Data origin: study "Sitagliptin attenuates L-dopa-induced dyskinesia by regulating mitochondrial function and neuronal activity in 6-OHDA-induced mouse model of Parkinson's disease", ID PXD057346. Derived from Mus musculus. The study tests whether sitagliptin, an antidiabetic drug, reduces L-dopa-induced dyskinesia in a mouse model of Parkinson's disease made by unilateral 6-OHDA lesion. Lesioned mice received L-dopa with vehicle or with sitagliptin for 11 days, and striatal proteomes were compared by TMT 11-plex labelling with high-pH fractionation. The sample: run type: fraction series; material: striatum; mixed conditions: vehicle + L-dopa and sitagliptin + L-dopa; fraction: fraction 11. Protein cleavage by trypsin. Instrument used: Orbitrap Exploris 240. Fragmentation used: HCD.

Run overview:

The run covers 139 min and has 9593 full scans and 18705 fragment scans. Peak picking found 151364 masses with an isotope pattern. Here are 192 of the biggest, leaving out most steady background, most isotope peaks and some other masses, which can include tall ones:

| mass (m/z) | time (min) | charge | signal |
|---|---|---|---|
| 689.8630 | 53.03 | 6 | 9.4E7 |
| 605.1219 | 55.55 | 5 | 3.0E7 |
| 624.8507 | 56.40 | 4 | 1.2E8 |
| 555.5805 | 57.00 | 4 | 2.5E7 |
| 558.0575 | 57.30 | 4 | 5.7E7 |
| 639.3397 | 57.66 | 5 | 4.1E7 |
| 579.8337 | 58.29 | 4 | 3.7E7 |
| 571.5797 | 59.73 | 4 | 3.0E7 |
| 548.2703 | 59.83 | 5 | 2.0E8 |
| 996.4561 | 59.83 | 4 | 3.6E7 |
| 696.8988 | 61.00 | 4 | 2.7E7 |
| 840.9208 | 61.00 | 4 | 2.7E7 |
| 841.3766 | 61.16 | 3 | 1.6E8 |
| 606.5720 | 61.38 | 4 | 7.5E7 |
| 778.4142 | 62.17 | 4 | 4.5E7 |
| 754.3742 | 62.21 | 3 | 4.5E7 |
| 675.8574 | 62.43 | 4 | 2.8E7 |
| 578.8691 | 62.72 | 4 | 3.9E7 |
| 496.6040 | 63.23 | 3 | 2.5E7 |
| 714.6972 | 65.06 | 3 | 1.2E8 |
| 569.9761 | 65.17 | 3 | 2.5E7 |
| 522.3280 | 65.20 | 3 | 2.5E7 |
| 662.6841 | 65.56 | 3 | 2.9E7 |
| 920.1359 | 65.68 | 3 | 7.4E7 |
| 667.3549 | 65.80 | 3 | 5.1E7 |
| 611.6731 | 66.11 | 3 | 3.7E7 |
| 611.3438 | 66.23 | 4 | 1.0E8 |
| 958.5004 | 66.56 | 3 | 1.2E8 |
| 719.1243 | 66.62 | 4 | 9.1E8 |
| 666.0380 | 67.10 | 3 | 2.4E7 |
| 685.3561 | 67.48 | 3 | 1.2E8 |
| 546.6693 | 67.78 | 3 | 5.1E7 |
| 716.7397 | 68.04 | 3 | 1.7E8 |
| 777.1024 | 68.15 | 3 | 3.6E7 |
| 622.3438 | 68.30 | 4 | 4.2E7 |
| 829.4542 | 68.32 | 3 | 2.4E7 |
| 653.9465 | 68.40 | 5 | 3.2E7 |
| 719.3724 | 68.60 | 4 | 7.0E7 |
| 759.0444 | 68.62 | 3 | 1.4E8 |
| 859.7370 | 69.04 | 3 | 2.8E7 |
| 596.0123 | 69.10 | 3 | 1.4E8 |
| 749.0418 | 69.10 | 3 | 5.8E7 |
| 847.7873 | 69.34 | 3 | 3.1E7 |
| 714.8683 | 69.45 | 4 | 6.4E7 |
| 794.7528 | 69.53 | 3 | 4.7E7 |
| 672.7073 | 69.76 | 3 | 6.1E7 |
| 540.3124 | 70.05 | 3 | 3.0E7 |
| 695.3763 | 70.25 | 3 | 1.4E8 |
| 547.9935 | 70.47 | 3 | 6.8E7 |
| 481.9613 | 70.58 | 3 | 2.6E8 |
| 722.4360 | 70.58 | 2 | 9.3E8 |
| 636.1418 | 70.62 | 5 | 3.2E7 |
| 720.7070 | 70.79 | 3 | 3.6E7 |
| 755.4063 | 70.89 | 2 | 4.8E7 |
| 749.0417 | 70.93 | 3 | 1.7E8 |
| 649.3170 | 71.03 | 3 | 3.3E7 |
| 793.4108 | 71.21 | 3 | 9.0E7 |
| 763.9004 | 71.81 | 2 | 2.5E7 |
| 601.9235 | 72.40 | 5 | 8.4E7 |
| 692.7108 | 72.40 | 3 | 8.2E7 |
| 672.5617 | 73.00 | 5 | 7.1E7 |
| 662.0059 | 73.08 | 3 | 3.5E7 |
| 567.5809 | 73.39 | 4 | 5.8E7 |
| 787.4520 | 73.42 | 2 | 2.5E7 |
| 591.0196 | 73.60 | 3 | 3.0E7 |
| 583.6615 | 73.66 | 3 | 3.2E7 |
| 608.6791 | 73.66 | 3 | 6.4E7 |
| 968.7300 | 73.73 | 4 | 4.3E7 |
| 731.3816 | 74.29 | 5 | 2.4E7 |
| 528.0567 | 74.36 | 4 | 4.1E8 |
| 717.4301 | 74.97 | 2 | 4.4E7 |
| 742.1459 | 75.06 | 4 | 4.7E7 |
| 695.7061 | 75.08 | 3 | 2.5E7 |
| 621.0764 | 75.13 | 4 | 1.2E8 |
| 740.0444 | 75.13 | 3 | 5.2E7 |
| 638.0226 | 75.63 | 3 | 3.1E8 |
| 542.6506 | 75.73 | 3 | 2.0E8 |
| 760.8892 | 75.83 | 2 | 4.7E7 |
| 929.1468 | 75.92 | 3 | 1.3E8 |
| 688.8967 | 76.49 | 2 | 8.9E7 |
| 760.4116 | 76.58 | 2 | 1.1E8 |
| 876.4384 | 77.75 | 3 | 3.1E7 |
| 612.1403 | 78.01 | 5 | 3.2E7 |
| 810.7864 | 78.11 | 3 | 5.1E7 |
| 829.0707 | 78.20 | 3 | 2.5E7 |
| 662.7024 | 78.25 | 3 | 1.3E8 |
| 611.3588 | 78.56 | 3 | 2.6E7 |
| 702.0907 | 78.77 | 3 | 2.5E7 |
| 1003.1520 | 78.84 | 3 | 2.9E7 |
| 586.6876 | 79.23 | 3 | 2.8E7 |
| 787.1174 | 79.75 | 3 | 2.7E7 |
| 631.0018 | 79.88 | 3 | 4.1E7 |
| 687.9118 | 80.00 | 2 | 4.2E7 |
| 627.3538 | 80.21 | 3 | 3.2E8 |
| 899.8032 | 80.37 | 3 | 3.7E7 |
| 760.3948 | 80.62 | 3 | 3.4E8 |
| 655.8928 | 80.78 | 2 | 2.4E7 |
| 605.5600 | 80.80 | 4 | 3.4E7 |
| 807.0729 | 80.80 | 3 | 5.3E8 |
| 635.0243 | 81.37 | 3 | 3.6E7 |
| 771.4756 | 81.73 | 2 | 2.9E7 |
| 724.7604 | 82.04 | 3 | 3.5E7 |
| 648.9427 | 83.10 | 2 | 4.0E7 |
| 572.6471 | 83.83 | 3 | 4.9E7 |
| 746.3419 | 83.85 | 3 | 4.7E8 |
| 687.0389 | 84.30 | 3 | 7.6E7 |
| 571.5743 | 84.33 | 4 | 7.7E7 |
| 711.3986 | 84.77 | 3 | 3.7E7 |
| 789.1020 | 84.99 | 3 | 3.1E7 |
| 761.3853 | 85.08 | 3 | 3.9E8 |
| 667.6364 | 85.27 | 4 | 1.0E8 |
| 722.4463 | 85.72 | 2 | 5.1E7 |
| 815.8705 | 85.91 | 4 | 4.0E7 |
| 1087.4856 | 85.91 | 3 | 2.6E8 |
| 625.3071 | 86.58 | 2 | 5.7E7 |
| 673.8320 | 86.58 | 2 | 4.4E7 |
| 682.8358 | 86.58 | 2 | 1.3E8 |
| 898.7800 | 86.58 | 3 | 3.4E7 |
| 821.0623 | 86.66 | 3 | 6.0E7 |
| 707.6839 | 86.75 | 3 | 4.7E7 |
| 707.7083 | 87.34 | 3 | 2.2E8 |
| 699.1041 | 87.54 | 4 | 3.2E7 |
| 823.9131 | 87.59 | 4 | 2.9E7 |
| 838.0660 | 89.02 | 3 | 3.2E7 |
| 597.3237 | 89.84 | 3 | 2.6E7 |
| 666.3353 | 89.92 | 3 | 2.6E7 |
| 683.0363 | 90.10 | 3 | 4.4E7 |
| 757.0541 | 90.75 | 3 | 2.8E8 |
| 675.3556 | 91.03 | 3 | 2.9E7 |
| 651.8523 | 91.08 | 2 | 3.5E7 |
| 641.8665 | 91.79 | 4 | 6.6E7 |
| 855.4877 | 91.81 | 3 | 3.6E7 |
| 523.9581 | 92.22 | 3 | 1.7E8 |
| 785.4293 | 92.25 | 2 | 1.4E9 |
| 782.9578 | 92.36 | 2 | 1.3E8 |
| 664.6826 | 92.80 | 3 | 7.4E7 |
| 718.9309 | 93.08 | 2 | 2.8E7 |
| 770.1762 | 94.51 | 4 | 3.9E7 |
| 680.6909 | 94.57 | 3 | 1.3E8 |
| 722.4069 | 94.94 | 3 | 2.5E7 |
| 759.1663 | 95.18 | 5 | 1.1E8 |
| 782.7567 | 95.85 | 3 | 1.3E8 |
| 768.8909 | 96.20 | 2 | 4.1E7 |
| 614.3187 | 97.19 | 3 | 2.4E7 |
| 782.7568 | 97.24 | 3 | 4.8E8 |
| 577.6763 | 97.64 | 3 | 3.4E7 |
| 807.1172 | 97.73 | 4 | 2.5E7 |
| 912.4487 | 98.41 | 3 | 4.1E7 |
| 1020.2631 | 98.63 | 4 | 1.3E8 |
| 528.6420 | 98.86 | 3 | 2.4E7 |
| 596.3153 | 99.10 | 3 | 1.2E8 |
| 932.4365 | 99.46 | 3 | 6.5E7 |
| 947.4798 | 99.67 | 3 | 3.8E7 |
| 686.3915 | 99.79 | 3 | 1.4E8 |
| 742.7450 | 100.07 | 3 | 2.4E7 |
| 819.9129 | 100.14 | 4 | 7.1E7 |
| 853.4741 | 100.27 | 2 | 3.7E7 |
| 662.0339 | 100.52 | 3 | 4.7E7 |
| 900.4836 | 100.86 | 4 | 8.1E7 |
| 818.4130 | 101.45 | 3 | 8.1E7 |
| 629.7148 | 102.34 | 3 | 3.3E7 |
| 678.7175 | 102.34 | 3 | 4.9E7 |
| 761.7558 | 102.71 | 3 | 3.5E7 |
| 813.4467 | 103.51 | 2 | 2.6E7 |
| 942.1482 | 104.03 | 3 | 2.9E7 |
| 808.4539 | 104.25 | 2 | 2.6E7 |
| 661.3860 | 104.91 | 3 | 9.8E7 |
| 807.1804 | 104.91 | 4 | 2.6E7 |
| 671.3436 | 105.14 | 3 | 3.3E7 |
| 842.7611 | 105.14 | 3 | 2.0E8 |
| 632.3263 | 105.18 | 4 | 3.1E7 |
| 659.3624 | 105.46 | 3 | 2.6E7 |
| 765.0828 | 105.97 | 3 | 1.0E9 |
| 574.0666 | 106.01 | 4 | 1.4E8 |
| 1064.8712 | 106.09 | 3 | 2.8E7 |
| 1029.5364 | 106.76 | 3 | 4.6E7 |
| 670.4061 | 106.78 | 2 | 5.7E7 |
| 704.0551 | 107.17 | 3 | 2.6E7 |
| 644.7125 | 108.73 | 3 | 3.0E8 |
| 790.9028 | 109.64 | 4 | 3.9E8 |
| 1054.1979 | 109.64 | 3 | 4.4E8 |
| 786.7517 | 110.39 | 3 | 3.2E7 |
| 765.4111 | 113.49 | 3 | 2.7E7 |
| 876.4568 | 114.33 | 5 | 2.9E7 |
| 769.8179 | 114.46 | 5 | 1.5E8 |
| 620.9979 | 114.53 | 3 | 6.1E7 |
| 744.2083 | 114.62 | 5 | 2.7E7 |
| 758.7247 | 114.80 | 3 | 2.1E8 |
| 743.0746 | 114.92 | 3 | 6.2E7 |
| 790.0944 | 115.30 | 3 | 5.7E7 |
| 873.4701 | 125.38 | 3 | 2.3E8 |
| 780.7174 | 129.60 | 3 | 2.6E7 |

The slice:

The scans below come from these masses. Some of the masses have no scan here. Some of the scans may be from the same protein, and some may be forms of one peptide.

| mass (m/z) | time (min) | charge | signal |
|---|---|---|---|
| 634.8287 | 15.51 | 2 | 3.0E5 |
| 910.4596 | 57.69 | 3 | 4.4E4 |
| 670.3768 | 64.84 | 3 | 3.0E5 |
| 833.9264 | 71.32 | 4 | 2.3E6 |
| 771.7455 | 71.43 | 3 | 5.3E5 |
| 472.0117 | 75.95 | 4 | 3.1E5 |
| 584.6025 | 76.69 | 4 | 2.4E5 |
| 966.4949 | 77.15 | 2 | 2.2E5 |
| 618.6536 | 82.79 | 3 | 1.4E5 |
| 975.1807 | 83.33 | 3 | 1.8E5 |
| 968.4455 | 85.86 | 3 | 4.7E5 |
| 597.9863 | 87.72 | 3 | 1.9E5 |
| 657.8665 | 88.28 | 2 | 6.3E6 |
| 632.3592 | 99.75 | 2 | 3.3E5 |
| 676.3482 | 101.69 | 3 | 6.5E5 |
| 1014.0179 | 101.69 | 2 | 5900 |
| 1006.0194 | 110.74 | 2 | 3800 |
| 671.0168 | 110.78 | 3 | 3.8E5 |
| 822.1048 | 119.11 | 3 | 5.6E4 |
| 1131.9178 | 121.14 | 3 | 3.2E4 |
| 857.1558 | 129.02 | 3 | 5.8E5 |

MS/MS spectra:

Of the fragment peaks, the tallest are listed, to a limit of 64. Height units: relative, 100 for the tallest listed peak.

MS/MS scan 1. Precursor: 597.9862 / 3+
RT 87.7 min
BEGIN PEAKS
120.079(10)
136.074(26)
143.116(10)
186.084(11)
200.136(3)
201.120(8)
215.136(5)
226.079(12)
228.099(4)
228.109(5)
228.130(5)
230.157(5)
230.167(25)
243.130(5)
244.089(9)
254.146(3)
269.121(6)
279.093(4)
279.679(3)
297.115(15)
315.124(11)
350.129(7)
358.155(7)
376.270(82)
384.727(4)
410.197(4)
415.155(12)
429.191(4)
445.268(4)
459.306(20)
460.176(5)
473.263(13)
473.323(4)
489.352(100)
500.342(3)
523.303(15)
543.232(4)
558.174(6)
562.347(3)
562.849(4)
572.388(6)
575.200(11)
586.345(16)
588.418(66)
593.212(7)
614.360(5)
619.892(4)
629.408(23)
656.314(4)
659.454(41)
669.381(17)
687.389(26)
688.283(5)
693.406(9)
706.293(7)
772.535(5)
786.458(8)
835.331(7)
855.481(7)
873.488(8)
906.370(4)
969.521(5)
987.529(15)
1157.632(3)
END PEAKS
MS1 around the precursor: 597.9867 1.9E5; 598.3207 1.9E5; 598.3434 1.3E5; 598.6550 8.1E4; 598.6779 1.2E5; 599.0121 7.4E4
Top hit: ENAYDLEANLAVLK(+229.16) (prob. 99%)
Source protein: Eukaryotic translation initiation factor 3 subunit K (Eif3k, Q9DBZ5)
Peak identities: imm. Y 136.07 | internal NA 186.08 | internal NL-CO 200.14 | internal LE-CO 215.14 | b2-H2O 226.08 | internal NL 228.13 | cleaved tag 230.17 | internal LE 243.13 | b2 244.09 | internal YD 279.09 | b3-H2O 297.12 | b3 315.12 | internal AYD 350.13 | internal DLE 358.16 | y1 376.27 | internal DLEA 429.19 | b4-H2O 460.18 | y2 489.35 | b5-H2O 575.20 | y3 588.42 | b5 593.21 | y4 659.45 | b6-H2O 688.28 | b6 706.29 | y5 772.54 | b7 835.33 | b8 906.37

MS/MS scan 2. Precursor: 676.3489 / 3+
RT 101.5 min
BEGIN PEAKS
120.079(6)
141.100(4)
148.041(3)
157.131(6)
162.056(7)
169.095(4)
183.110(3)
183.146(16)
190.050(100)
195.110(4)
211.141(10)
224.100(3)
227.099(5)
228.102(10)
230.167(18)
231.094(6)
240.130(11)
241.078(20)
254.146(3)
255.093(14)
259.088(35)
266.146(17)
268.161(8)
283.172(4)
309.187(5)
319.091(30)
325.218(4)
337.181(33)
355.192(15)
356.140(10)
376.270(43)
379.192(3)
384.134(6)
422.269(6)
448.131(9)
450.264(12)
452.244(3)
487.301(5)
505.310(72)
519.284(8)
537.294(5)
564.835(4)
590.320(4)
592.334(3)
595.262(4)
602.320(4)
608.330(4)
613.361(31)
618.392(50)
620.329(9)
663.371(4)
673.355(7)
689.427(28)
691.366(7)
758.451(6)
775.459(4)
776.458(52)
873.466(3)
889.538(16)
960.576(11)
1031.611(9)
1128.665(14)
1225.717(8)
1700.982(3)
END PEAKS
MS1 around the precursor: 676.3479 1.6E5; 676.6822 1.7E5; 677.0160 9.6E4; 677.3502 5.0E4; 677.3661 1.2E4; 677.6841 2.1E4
Top hit: (+42.01)-M(+15.99)EEPLGSPPAALSALEK(+229.16) (prob. 99%)
Source protein: RILP-like protein 1 (Rilpl1, Q9JJC6)
Peak identities: internal PA-CO 141.10 | a1 162.06 | internal PA 169.10 | internal PL-CO 183.15 | b1 190.05 | internal PP 195.11 | internal PL 211.14 | internal EP 227.10 | cleaved tag 230.17 | internal EE-CO 231.09 | internal PAA 240.13 | internal EE-H2O 241.08 | b2-CH4SO 255.09 | internal EE 259.09 | internal PPA 266.15 | internal PLG 268.16 | b2 319.09 | internal PPAA 337.18 | internal PLGS 355.19 | internal EEP 356.14 | y1 376.27 | b3-CH4SO 384.13 | b3 448.13 | internal PPAAL 450.26 | internal PLGSP 452.24 | y2-H2O 487.30 | y2 505.31 | internal PPAALS 537.29 | y9^2 564.84 | y10^2 613.36 | y3 618.39 | y4 689.43 | y5-H2O 758.45 | y5 776.46 | y6 889.54 | y7 960.58 | y8 1031.61 | y9 1128.67 | y10 1225.72

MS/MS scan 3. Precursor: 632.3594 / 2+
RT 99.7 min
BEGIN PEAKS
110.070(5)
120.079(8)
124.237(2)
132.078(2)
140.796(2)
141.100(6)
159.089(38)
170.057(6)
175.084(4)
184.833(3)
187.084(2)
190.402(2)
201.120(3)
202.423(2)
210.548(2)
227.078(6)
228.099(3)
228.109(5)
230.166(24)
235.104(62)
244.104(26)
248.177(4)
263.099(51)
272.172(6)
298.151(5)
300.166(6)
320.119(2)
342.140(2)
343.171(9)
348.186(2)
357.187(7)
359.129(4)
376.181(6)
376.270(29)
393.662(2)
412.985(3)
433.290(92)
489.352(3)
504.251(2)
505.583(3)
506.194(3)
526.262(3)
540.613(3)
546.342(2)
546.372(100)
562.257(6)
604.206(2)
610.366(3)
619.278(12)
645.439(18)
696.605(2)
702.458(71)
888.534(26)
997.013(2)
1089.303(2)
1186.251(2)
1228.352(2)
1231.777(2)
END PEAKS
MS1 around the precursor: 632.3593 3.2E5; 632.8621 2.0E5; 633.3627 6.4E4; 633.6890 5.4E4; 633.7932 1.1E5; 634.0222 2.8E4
Top hit: DFIWGVIGK(+229.16) (prob. 99%)
Source protein: Protein kinase C epsilon type (Prkce, P16054)
Peak identities: imm. F 120.08 | imm. W 159.09 | cleaved tag 230.17 | a2 235.10 | internal WG 244.10 | b2 263.10 | internal IW-CO 272.17 | internal IW 300.17 | internal WGV 343.17 | a3 348.19 | internal IWG 357.19 | b3 376.18 | y1 376.27 | y2 433.29 | internal FIWG 504.25 | y3 546.37 | b4 562.26 | b5 619.28 | y4 645.44 | y5 702.46 | y6 888.53

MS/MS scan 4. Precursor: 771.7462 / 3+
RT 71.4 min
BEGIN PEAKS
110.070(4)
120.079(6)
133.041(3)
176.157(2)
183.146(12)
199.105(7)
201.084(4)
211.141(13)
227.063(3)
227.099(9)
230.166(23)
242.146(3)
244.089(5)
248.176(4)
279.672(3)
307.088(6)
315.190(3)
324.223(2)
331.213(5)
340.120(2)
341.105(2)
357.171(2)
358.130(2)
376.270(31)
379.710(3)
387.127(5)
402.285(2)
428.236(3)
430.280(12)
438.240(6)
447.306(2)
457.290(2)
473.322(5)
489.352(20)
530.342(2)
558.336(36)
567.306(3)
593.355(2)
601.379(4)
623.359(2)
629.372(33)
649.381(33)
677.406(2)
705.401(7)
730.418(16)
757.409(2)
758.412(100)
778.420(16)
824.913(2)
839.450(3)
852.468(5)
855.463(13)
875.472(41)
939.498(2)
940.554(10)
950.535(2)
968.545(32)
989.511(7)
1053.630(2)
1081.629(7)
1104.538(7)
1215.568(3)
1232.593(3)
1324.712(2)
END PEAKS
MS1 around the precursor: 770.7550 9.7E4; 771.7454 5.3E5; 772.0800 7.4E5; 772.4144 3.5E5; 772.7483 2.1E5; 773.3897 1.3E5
Top hit: (+229.16)-TVQAEPLIQDNPEC(+57.02)LK(+229.16) (prob. 99%)
Source protein: Kelch-like protein 7 (Klhl7, Q8BUL5)
Peak identities: imm. C(cam) 133.04 | internal PL-CO 183.15 | internal EP-CO 199.11 | internal AE 201.08 | internal PL 211.14 | internal EP 227.10 | cleaved tag 230.17 | internal IQ 242.15 | internal QD 244.09 | internal PLI 324.22 | b1 331.21 | internal IQD 357.17 | internal QDN 358.13 | y1 376.27 | internal PEC(+57.02) 387.13 | a2 402.29 | b2 430.28 | y5^2 438.24 | y2 489.35 | a3 530.34 | b3 558.34 | internal PLIQD 567.31 | a4 601.38 | b4 629.37 | y3 649.38 | a5 730.42 | b5 758.41 | y4 778.42 | b6 855.46 | y5 875.47 | a7 940.55 | b7-H2O 950.54 | b7 968.55 | y6 989.51 | a8 1053.63 | b8 1081.63 | y7 1104.54 | y8-NH3 1215.57 | y8 1232.59 | b10 1324.71

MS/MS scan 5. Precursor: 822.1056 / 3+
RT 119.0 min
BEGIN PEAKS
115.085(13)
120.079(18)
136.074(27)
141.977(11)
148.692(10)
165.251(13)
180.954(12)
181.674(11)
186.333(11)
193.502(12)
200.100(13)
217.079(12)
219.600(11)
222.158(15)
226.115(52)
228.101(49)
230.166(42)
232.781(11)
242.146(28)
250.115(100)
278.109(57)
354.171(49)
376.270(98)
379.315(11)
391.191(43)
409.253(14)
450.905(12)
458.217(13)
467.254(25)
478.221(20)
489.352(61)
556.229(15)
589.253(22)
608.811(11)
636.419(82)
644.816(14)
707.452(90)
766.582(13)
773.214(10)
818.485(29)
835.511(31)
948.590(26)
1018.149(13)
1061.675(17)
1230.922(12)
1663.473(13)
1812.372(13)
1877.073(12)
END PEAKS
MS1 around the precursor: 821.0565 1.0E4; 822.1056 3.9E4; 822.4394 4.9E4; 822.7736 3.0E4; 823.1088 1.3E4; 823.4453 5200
Top hit: NYISEIQDSPQQLLQAFLK(+229.16) (prob. 99%)
Source protein: Cytoplasmic dynein 2 heavy chain 1 (Dync2h1, Q45VK7)
Peak identities: imm. F 120.08 | imm. Y 136.07 | internal QA 200.10 | internal SE 217.08 | internal PQ 226.12 | cleaved tag 230.17 | internal IQ 242.15 | a2 250.12 | b2 278.11 | internal PQQ 354.17 | y1 376.27 | b3 391.19 | internal SEIQ 458.22 | internal PQQL 467.25 | b4 478.22 | y2 489.35 | b5-H2O 589.25 | y3 636.42 | y4 707.45 | y5-NH3 818.49 | y5 835.51 | y6 948.59 | y7 1061.68

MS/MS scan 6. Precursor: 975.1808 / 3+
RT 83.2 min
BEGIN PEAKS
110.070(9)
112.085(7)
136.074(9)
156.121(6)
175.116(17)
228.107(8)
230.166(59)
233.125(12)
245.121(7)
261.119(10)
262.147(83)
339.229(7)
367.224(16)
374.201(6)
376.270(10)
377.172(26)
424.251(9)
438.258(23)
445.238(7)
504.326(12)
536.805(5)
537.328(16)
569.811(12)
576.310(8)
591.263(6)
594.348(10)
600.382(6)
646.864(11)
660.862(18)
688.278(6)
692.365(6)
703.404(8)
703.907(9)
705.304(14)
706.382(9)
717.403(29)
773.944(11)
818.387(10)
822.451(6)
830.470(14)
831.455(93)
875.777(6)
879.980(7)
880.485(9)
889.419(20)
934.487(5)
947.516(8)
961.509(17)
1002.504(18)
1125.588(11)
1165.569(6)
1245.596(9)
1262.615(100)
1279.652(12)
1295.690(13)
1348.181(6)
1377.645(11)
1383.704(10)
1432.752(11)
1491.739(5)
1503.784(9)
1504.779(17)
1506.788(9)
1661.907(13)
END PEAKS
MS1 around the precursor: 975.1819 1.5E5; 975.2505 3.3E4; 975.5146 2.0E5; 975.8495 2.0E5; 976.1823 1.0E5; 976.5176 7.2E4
Top hit: (+229.16)-HAVGPRPQTFLLDPYIALNVDDSR (prob. 99%)
Source protein: Protein kinase C epsilon type (Prkce, P16054)
Peak identities: imm. H 110.07 | imm. R-NH3 112.09 | imm. Y 136.07 | y1 175.12 | cleaved tag 230.17 | internal PY-CO 233.13 | y2-NH3 245.12 | internal PY 261.12 | y2 262.15 | a1 339.23 | b1 367.22 | internal PYI 374.20 | y3 377.17 | b6^2 424.25 | b2 438.26 | internal PYIA 445.24 | b8^2 536.81 | b3 537.33 | y5 591.26 | b4 594.35 | b10^2 660.86 | y6-NH3 688.28 | y6 705.30 | b11^2 717.40 | b12^2 773.94 | y7 818.39 | b13-H2O^2 822.45 | b6-NH3 830.47 | b13^2 831.46 | b14^2 879.98 | b14^2 isotope 880.49 | y8 889.42 | b15^2 961.51 | y9 1002.50 | y10 1165.57 | y11-NH3 1245.60 | y11 1262.62 | y12 1377.65 | b13 1661.91

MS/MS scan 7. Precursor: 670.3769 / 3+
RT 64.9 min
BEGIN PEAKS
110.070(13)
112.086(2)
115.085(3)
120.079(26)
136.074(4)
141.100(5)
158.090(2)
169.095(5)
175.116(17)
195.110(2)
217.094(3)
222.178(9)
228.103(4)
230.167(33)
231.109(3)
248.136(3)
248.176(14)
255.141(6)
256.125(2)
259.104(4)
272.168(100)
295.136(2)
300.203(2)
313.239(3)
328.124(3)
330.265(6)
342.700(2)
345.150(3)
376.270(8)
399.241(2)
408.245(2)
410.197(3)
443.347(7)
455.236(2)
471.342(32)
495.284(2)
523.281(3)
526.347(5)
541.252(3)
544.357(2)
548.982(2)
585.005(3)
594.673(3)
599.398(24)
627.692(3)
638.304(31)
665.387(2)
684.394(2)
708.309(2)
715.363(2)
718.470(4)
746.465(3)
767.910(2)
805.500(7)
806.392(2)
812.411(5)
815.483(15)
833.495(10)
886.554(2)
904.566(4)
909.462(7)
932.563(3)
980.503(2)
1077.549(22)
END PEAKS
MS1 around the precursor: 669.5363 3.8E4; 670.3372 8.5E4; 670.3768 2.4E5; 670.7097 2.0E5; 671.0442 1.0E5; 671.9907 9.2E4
Top hit: K(+229.16)IQFSVPAPPSQLDPR (prob. 90%); alternatively (+229.16)-KIQFSVPAPPSQLDPR (prob. 10%)
Source protein: Protein phosphatase 1 regulatory subunit 1B (Ppp1r1b, Q60829)
Peak identities (best match): imm. R-NH3 112.09 | imm. F 120.08 | internal PA-CO 141.10 | y1-NH3 158.09 | internal PA 169.10 | y1 175.12 | internal PP 195.11 | cleaved tag 230.17 | y2-NH3 255.14 | y2 272.17 | b3^2 300.20 | a1 330.27 | b5-H2O^2 408.25 | internal PPSQ 410.20 | a2 443.35 | y8^2 455.24 | b2 471.34 | internal PPSQL 523.28 | internal PSQLD 541.25 | b3 599.40 | internal PPSQLD 638.30 | y6 715.36 | a4 718.47 | b4 746.47 | a5 805.50 | y7 812.41 | b5-H2O 815.48 | b5 833.50 | a6 904.57 | y8 909.46 | b6 932.56 | y9 980.50 | y10 1077.55

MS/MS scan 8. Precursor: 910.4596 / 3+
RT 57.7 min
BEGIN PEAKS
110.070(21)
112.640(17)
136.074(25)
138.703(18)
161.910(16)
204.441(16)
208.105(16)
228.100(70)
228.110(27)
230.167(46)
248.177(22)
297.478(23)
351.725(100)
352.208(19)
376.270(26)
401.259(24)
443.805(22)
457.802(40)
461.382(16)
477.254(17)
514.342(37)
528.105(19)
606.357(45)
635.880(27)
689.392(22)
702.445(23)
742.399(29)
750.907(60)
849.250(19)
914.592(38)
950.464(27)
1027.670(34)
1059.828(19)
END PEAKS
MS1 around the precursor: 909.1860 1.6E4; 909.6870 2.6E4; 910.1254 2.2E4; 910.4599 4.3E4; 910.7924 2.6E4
Top hit: (+229.16)-K(+229.16)DVILQDDDVDC(+57.02)TM(+15.99)TEK(+229.16) picked at isotope +1 (prob. 99%)
Source protein: Protein kinase C epsilon type (Prkce, P16054)
Peak identities: cleaved tag 230.17 | b2^2 351.73 | y1 376.27 | b3^2 401.26 | b4^2 457.80 | b5^2 514.34 | y3 606.36 | b7^2 635.88 | y4-CH4SO 689.39 | b2 702.45 | b9-NH3^2 742.40 | b9^2 750.91 | b4 914.59 | y6-CH4SO 950.46 | b5 1027.67

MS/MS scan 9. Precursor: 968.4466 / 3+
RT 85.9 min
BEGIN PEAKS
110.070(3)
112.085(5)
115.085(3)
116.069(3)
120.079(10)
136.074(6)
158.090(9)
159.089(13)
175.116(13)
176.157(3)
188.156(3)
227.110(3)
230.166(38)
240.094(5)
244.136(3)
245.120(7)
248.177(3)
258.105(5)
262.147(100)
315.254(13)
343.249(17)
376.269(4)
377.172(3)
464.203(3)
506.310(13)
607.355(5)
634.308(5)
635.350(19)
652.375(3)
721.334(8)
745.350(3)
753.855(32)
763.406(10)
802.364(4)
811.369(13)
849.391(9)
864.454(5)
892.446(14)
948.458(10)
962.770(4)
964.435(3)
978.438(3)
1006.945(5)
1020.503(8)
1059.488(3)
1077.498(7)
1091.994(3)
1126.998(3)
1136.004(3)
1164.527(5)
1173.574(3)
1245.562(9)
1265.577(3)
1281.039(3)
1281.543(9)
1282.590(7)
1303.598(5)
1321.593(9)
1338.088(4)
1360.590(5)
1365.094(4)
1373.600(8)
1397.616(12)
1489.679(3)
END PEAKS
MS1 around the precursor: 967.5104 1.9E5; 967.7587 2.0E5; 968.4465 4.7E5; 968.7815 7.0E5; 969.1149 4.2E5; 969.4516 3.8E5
Top hit: (+229.16)-LYEQEQFDDWSREVQSGLSDSR (prob. 99%)
Source protein: Cytoplasmic dynein 2 heavy chain 1 (Dync2h1, Q45VK7)
Peak identities: imm. R-NH3 112.09 | imm. F 120.08 | imm. Y 136.07 | y1-NH3 158.09 | imm. W 159.09 | y1 175.12 | cleaved tag 230.17 | internal EQ-H2O 240.09 | y2-H2O 244.14 | y2-NH3 245.12 | internal EQ 258.11 | y2 262.15 | a1 315.25 | b1 343.25 | y3 377.17 | y4 464.20 | b2 506.31 | a3 607.36 | y6 634.31 | b3 635.35 | y7 721.33 | y13^2 753.86 | b4 763.41 | y14-H2O^2 802.36 | y14^2 811.37 | y8 849.39 | a5 864.45 | b5 892.45 | y9 948.46 | p-NH3^3 962.77 | b13^2 978.44 | b6 1020.50 | y10-H2O 1059.49 | y10 1077.50 | b15^2 1091.99 | b16-NH3^2 1127.00 | b8-NH3 1265.58 | y21^2 1281.04 | y21^2 isotope 1281.54 | b8 1282.59 | y12-NH3 1303.60 | b20^2 1321.59 | b9 1397.62 | y13-NH3 1489.68

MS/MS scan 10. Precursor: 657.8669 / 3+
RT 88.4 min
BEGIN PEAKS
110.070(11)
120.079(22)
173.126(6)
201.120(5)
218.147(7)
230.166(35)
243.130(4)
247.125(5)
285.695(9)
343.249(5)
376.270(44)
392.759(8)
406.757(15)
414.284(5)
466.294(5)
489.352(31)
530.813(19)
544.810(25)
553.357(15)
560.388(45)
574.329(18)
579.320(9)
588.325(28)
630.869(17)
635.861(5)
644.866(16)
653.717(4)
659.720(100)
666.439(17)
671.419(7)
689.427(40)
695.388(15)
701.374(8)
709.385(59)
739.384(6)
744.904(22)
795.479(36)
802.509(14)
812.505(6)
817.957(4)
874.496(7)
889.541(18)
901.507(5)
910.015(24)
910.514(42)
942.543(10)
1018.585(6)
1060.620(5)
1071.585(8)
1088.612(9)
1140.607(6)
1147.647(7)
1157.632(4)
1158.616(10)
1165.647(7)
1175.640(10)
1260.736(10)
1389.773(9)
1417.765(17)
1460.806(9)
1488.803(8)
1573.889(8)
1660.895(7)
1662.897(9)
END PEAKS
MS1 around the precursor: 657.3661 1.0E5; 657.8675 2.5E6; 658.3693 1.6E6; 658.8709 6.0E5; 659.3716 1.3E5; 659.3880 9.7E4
Top hit: no confident match

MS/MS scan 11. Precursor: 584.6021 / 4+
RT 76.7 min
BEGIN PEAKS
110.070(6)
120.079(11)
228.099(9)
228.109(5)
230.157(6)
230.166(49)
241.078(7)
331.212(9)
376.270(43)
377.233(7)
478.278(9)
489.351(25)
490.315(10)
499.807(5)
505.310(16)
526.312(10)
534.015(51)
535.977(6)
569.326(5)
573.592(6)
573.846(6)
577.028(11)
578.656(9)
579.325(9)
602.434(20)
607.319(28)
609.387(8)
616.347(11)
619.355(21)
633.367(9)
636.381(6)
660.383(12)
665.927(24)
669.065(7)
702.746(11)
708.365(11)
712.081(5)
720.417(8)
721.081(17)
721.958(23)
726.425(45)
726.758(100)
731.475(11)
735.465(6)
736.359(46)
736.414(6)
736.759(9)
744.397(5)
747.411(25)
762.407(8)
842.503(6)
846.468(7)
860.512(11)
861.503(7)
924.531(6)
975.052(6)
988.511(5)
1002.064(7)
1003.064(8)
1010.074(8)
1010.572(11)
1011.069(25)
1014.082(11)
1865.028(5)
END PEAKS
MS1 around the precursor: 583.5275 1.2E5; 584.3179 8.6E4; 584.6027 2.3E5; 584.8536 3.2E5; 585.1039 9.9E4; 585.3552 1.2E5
Top hit: (+229.16)-TFEELRLK(+229.16)EELLK(+229.16) (prob. 99%)
Source protein: ATP-dependent RNA helicase DDX25 (Ddx25, Q9QY15)
Peak identities: imm. F 120.08 | cleaved tag 230.17 | b1 331.21 | y1 376.27 | b2 478.28 | y2 489.35 | y9^3 534.02 | y10^3 577.03 | b10^3 578.66 | a3 579.33 | y3 602.43 | b3 607.32 | y6^2 609.39 | b11^3 616.35 | y7^2 665.93 | y12^3 669.07 | a4 708.37 | y4 731.48 | y8-NH3^2 735.47 | b4 736.36 | y5-H2O 842.50 | y5 860.51 | b6-NH3 988.51
Another precursor seems to contribute: (+229.16)-FLEQLEEQEK(+229.16) [z=3] - b2 490.32 | y2 505.31 | b3 619.36 | y3 633.37 | b4 747.41 | y4 762.41

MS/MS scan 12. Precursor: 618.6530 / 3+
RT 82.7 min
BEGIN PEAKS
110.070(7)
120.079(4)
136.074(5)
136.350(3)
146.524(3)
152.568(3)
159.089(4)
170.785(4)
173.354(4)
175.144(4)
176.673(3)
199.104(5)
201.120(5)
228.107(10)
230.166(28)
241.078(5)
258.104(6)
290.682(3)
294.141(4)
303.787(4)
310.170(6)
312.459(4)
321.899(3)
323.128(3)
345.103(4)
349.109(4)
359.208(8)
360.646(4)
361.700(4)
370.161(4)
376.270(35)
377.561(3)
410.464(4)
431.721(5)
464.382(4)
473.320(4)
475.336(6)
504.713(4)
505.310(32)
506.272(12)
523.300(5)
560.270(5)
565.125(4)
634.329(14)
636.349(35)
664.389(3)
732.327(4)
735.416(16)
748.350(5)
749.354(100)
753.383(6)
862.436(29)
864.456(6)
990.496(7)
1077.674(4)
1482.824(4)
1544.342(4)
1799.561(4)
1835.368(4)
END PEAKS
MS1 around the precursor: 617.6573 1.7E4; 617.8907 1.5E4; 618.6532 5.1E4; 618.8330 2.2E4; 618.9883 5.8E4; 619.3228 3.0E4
Top hit: (+229.16)-EFQDLQEVMEK(+229.16) (prob. 99%)
Source protein: mRNA export factor GLE1 (Gle1, Q8R322)
Peak identities: imm. F 120.08 | cleaved tag 230.17 | internal QE 258.10 | b1 359.21 | y1 376.27 | y2 505.31 | b2 506.27 | b3 634.33 | y3 636.35 | b4-NH3 732.33 | y4 735.42 | b4 749.35 | b5 862.44 | y5 864.46 | b6 990.50

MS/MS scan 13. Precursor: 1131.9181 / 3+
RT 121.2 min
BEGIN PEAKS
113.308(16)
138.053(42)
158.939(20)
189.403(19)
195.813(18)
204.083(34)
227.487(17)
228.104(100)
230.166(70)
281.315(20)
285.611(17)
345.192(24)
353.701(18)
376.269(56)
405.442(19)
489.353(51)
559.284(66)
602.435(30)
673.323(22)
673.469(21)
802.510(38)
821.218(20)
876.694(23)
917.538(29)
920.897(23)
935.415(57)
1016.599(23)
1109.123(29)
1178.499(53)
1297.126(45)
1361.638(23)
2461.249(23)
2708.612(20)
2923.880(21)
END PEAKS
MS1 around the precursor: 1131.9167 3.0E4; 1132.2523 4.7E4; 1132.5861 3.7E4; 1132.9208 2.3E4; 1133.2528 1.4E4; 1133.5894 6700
Top hit: (+229.16)-DVN(+0.98)NFDQDFTREEPILTLVDEAIIK(+229.16) (prob. 95%)
Source protein: Protein kinase C epsilon type (Prkce, P16054)
Peak identities: cleaved tag 230.17 | b1 345.19 | y1 376.27 | y2 489.35 | b3 559.28 | y3 602.44 | b4 673.32 | y4 673.47 | y5 802.51 | y6 917.54 | b13^2 920.90 | b6 935.42 | y7 1016.60 | b8 1178.50

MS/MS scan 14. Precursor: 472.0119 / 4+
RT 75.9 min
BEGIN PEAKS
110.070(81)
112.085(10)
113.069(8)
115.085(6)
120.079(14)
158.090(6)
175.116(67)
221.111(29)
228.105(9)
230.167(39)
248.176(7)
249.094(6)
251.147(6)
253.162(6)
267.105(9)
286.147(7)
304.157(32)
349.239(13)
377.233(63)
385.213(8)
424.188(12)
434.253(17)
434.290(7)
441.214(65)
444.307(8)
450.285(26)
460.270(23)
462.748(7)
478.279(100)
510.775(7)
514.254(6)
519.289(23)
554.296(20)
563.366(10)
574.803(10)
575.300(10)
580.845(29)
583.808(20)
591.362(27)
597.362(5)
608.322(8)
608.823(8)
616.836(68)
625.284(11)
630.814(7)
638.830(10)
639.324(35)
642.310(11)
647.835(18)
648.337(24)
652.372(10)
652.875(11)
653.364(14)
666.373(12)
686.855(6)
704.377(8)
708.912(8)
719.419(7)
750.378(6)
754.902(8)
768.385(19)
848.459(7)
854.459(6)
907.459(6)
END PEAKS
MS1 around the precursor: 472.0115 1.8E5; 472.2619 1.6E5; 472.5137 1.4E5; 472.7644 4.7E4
Top hit: (+229.16)-FTLQELRDVLHER (prob. 99%)
Source protein: RILP-like protein 1 (Rilpl1, Q9JJC6)
Peak identities: imm. H 110.07 | imm. R-NH3 112.09 | imm. F 120.08 | y1-NH3 158.09 | y1 175.12 | y3^2 221.11 | cleaved tag 230.17 | internal HE-H2O 249.09 | internal LH 251.15 | internal HE 267.11 | y2-H2O 286.15 | y2 304.16 | a1 349.24 | b1 377.23 | internal LRD 385.21 | y3-NH3 424.19 | y3 441.21 | a2 450.29 | b2-H2O 460.27 | y7^2 462.75 | b2 478.28 | y8-NH3^2 510.78 | internal ELRD 514.25 | y8^2 519.29 | y4 554.30 | a3 563.37 | y9-H2O^2 574.80 | y9-NH3^2 575.30 | y9^2 583.81 | b3 591.36 | b8-NH3^2 608.32 | b8-NH3^2 isotope 608.82 | b8^2 616.84 | y10-H2O^2 638.83 | y10-NH3^2 639.32 | y10^2 647.84 | y10^2 isotope 648.34 | y5 653.36 | b9^2 666.37 | y11^2 704.38 | b4 719.42 | y6-H2O 750.38 | y12^2 754.90 | y6 768.39 | b5 848.46 | y7-NH3 907.46

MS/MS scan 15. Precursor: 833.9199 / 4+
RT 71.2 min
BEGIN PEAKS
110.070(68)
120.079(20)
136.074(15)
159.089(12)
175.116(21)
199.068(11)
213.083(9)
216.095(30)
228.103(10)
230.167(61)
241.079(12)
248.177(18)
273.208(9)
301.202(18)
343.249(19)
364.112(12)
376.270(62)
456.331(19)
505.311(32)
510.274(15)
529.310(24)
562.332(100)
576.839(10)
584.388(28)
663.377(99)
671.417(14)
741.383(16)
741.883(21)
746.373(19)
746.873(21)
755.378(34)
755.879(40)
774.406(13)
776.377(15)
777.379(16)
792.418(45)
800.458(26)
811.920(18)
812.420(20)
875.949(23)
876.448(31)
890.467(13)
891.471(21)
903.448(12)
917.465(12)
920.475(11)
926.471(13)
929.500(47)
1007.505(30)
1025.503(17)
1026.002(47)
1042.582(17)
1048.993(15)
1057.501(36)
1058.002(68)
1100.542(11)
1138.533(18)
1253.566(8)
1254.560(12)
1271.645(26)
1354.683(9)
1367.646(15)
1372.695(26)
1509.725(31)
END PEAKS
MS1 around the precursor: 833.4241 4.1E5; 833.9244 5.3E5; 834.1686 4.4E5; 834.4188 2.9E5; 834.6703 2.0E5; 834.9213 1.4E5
Top hit: (+229.16)-LIQSEEINDTHIQTM(+15.99)DLVSQETGEK(+229.16) (prob. 99%)
Source protein: STE20-like serine/threonine-protein kinase (Slk, O54988)
Peak identities: imm. H 110.07 | internal QS 216.10 | cleaved tag 230.17 | b1 343.25 | internal TM(+15.99)D 364.11 | y1 376.27 | b2 456.33 | y2 505.31 | y3 562.33 | b3 584.39 | y4 663.38 | b4 671.42 | b11-H2O^2 746.37 | b11-NH3^2 746.87 | b11^2 755.38 | b11^2 isotope 755.88 | y5-H2O 774.41 | y5 792.42 | b5 800.46 | b12^2 811.92 | b12^2 isotope 812.42 | b13^2 875.95 | b13^2 isotope 876.45 | y6-NH3 903.45 | b14-H2O^2 917.47 | y6 920.48 | b14^2 926.47 | b6 929.50 | y7 1007.51 | b7 1042.58 | b16-NH3^2 1048.99 | b16^2 1057.50 | b16^2 isotope 1058.00 | b9 1271.65 | b10-H2O 1354.68 | b10 1372.70

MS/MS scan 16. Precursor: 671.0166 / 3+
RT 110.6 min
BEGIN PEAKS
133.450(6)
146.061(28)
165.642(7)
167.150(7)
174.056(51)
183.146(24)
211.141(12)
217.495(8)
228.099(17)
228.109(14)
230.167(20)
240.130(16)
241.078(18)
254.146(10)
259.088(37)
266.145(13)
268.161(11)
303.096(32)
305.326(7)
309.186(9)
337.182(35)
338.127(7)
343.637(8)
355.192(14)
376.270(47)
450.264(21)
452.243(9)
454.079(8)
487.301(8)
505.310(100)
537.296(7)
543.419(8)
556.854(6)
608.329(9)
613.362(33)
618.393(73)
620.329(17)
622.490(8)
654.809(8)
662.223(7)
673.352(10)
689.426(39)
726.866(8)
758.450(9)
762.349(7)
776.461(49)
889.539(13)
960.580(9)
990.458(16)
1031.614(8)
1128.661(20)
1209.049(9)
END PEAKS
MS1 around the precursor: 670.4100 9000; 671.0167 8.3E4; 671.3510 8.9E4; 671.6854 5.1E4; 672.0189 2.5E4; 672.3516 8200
Compared with scan 2, the neutral mass is about 16.00 Da lighter. The peaks in common include scan 2's y3, y4, y5, y6, y7, y8, y9 and y10^2. Shifted by that mass: scan 2's b1 to 174.06, b2 to 303.10.
Top hit: (+42.01)-MEEPLGSPPAALSALEK(+229.16) (prob. 99%)
Source protein: RILP-like protein 1 (Rilpl1, Q9JJC6)
Peak identities: a1 146.06 | b1 174.06 | internal PL-CO 183.15 | internal PL 211.14 | cleaved tag 230.17 | internal PAA 240.13 | internal EE-H2O 241.08 | internal EE 259.09 | internal PPA 266.15 | internal PLG 268.16 | b2 303.10 | internal PPAA 337.18 | internal PLGS 355.19 | y1 376.27 | internal PPAAL 450.26 | internal PLGSP 452.24 | y2-H2O 487.30 | y2 505.31 | internal PPAALS 537.30 | y10^2 613.36 | y3 618.39 | y4 689.43 | y5-H2O 758.45 | y5 776.46 | y6 889.54 | y7 960.58 | y8 1031.61 | y9 1128.66

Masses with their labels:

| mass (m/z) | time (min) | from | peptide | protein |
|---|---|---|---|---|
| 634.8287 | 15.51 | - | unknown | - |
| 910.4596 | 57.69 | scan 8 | (+229.16)-K(+229.16)DVILQDDDVDC(+57.02)TM(+15.99)TEK(+229.16) picked at isotope +1 | Prkce |
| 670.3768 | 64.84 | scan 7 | K(+229.16)IQFSVPAPPSQLDPR (site uncertain) | Ppp1r1b |
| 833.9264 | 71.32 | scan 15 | (+229.16)-LIQSEEINDTHIQTM(+15.99)DLVSQETGEK(+229.16) | Slk |
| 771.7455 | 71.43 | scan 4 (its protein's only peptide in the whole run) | (+229.16)-TVQAEPLIQDNPEC(+57.02)LK(+229.16) | Klhl7 (rests on one peptide) |
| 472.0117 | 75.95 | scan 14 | (+229.16)-FTLQELRDVLHER | Rilpl1 |
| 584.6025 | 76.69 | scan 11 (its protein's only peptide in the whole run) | (+229.16)-TFEELRLK(+229.16)EELLK(+229.16) | Ddx25 (rests on one peptide) |
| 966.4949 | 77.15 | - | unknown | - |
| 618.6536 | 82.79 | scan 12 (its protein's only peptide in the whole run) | (+229.16)-EFQDLQEVMEK(+229.16) | Gle1 (rests on one peptide) |
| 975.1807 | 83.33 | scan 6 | (+229.16)-HAVGPRPQTFLLDPYIALNVDDSR | Prkce |
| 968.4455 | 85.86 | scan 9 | (+229.16)-LYEQEQFDDWSREVQSGLSDSR | Dync2h1 |
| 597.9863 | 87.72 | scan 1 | ENAYDLEANLAVLK(+229.16) | Eif3k |
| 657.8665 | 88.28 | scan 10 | unknown | - |
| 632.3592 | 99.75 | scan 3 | DFIWGVIGK(+229.16) | Prkce |
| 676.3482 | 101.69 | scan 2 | (+42.01)-M(+15.99)EEPLGSPPAALSALEK(+229.16) | Rilpl1 |
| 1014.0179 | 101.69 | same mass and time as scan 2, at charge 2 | (+42.01)-M(+15.99)EEPLGSPPAALSALEK(+229.16) | Rilpl1 |
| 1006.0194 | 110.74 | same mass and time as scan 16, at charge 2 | (+42.01)-MEEPLGSPPAALSALEK(+229.16) | Rilpl1 |
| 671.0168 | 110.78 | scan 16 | (+42.01)-MEEPLGSPPAALSALEK(+229.16) | Rilpl1 |
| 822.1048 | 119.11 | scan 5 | NYISEIQDSPQQLLQAFLK(+229.16) | Dync2h1 |
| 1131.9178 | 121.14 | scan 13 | (+229.16)-DVN(+0.98)NFDQDFTREEPILTLVDEAIIK(+229.16) | Prkce |
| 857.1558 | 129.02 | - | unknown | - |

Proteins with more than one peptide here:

- Scans 2, 14 and 16: 2 peptides of RILP-like protein 1 (Rilpl1, Q9JJC6). These scans cover residues 1-17 and 297-309 of its 406 residues.
- Scans 3, 6, 8 and 13: 4 peptides of Protein kinase C epsilon type (Prkce, P16054). These scans cover residues 27-50, 188-196, 441-457 and 694-718 of its 737 residues.
- Scans 5 and 9: 2 peptides of Cytoplasmic dynein 2 heavy chain 1 (Dync2h1, Q45VK7). These scans cover residues 405-423 and 529-550 of its 4306 residues.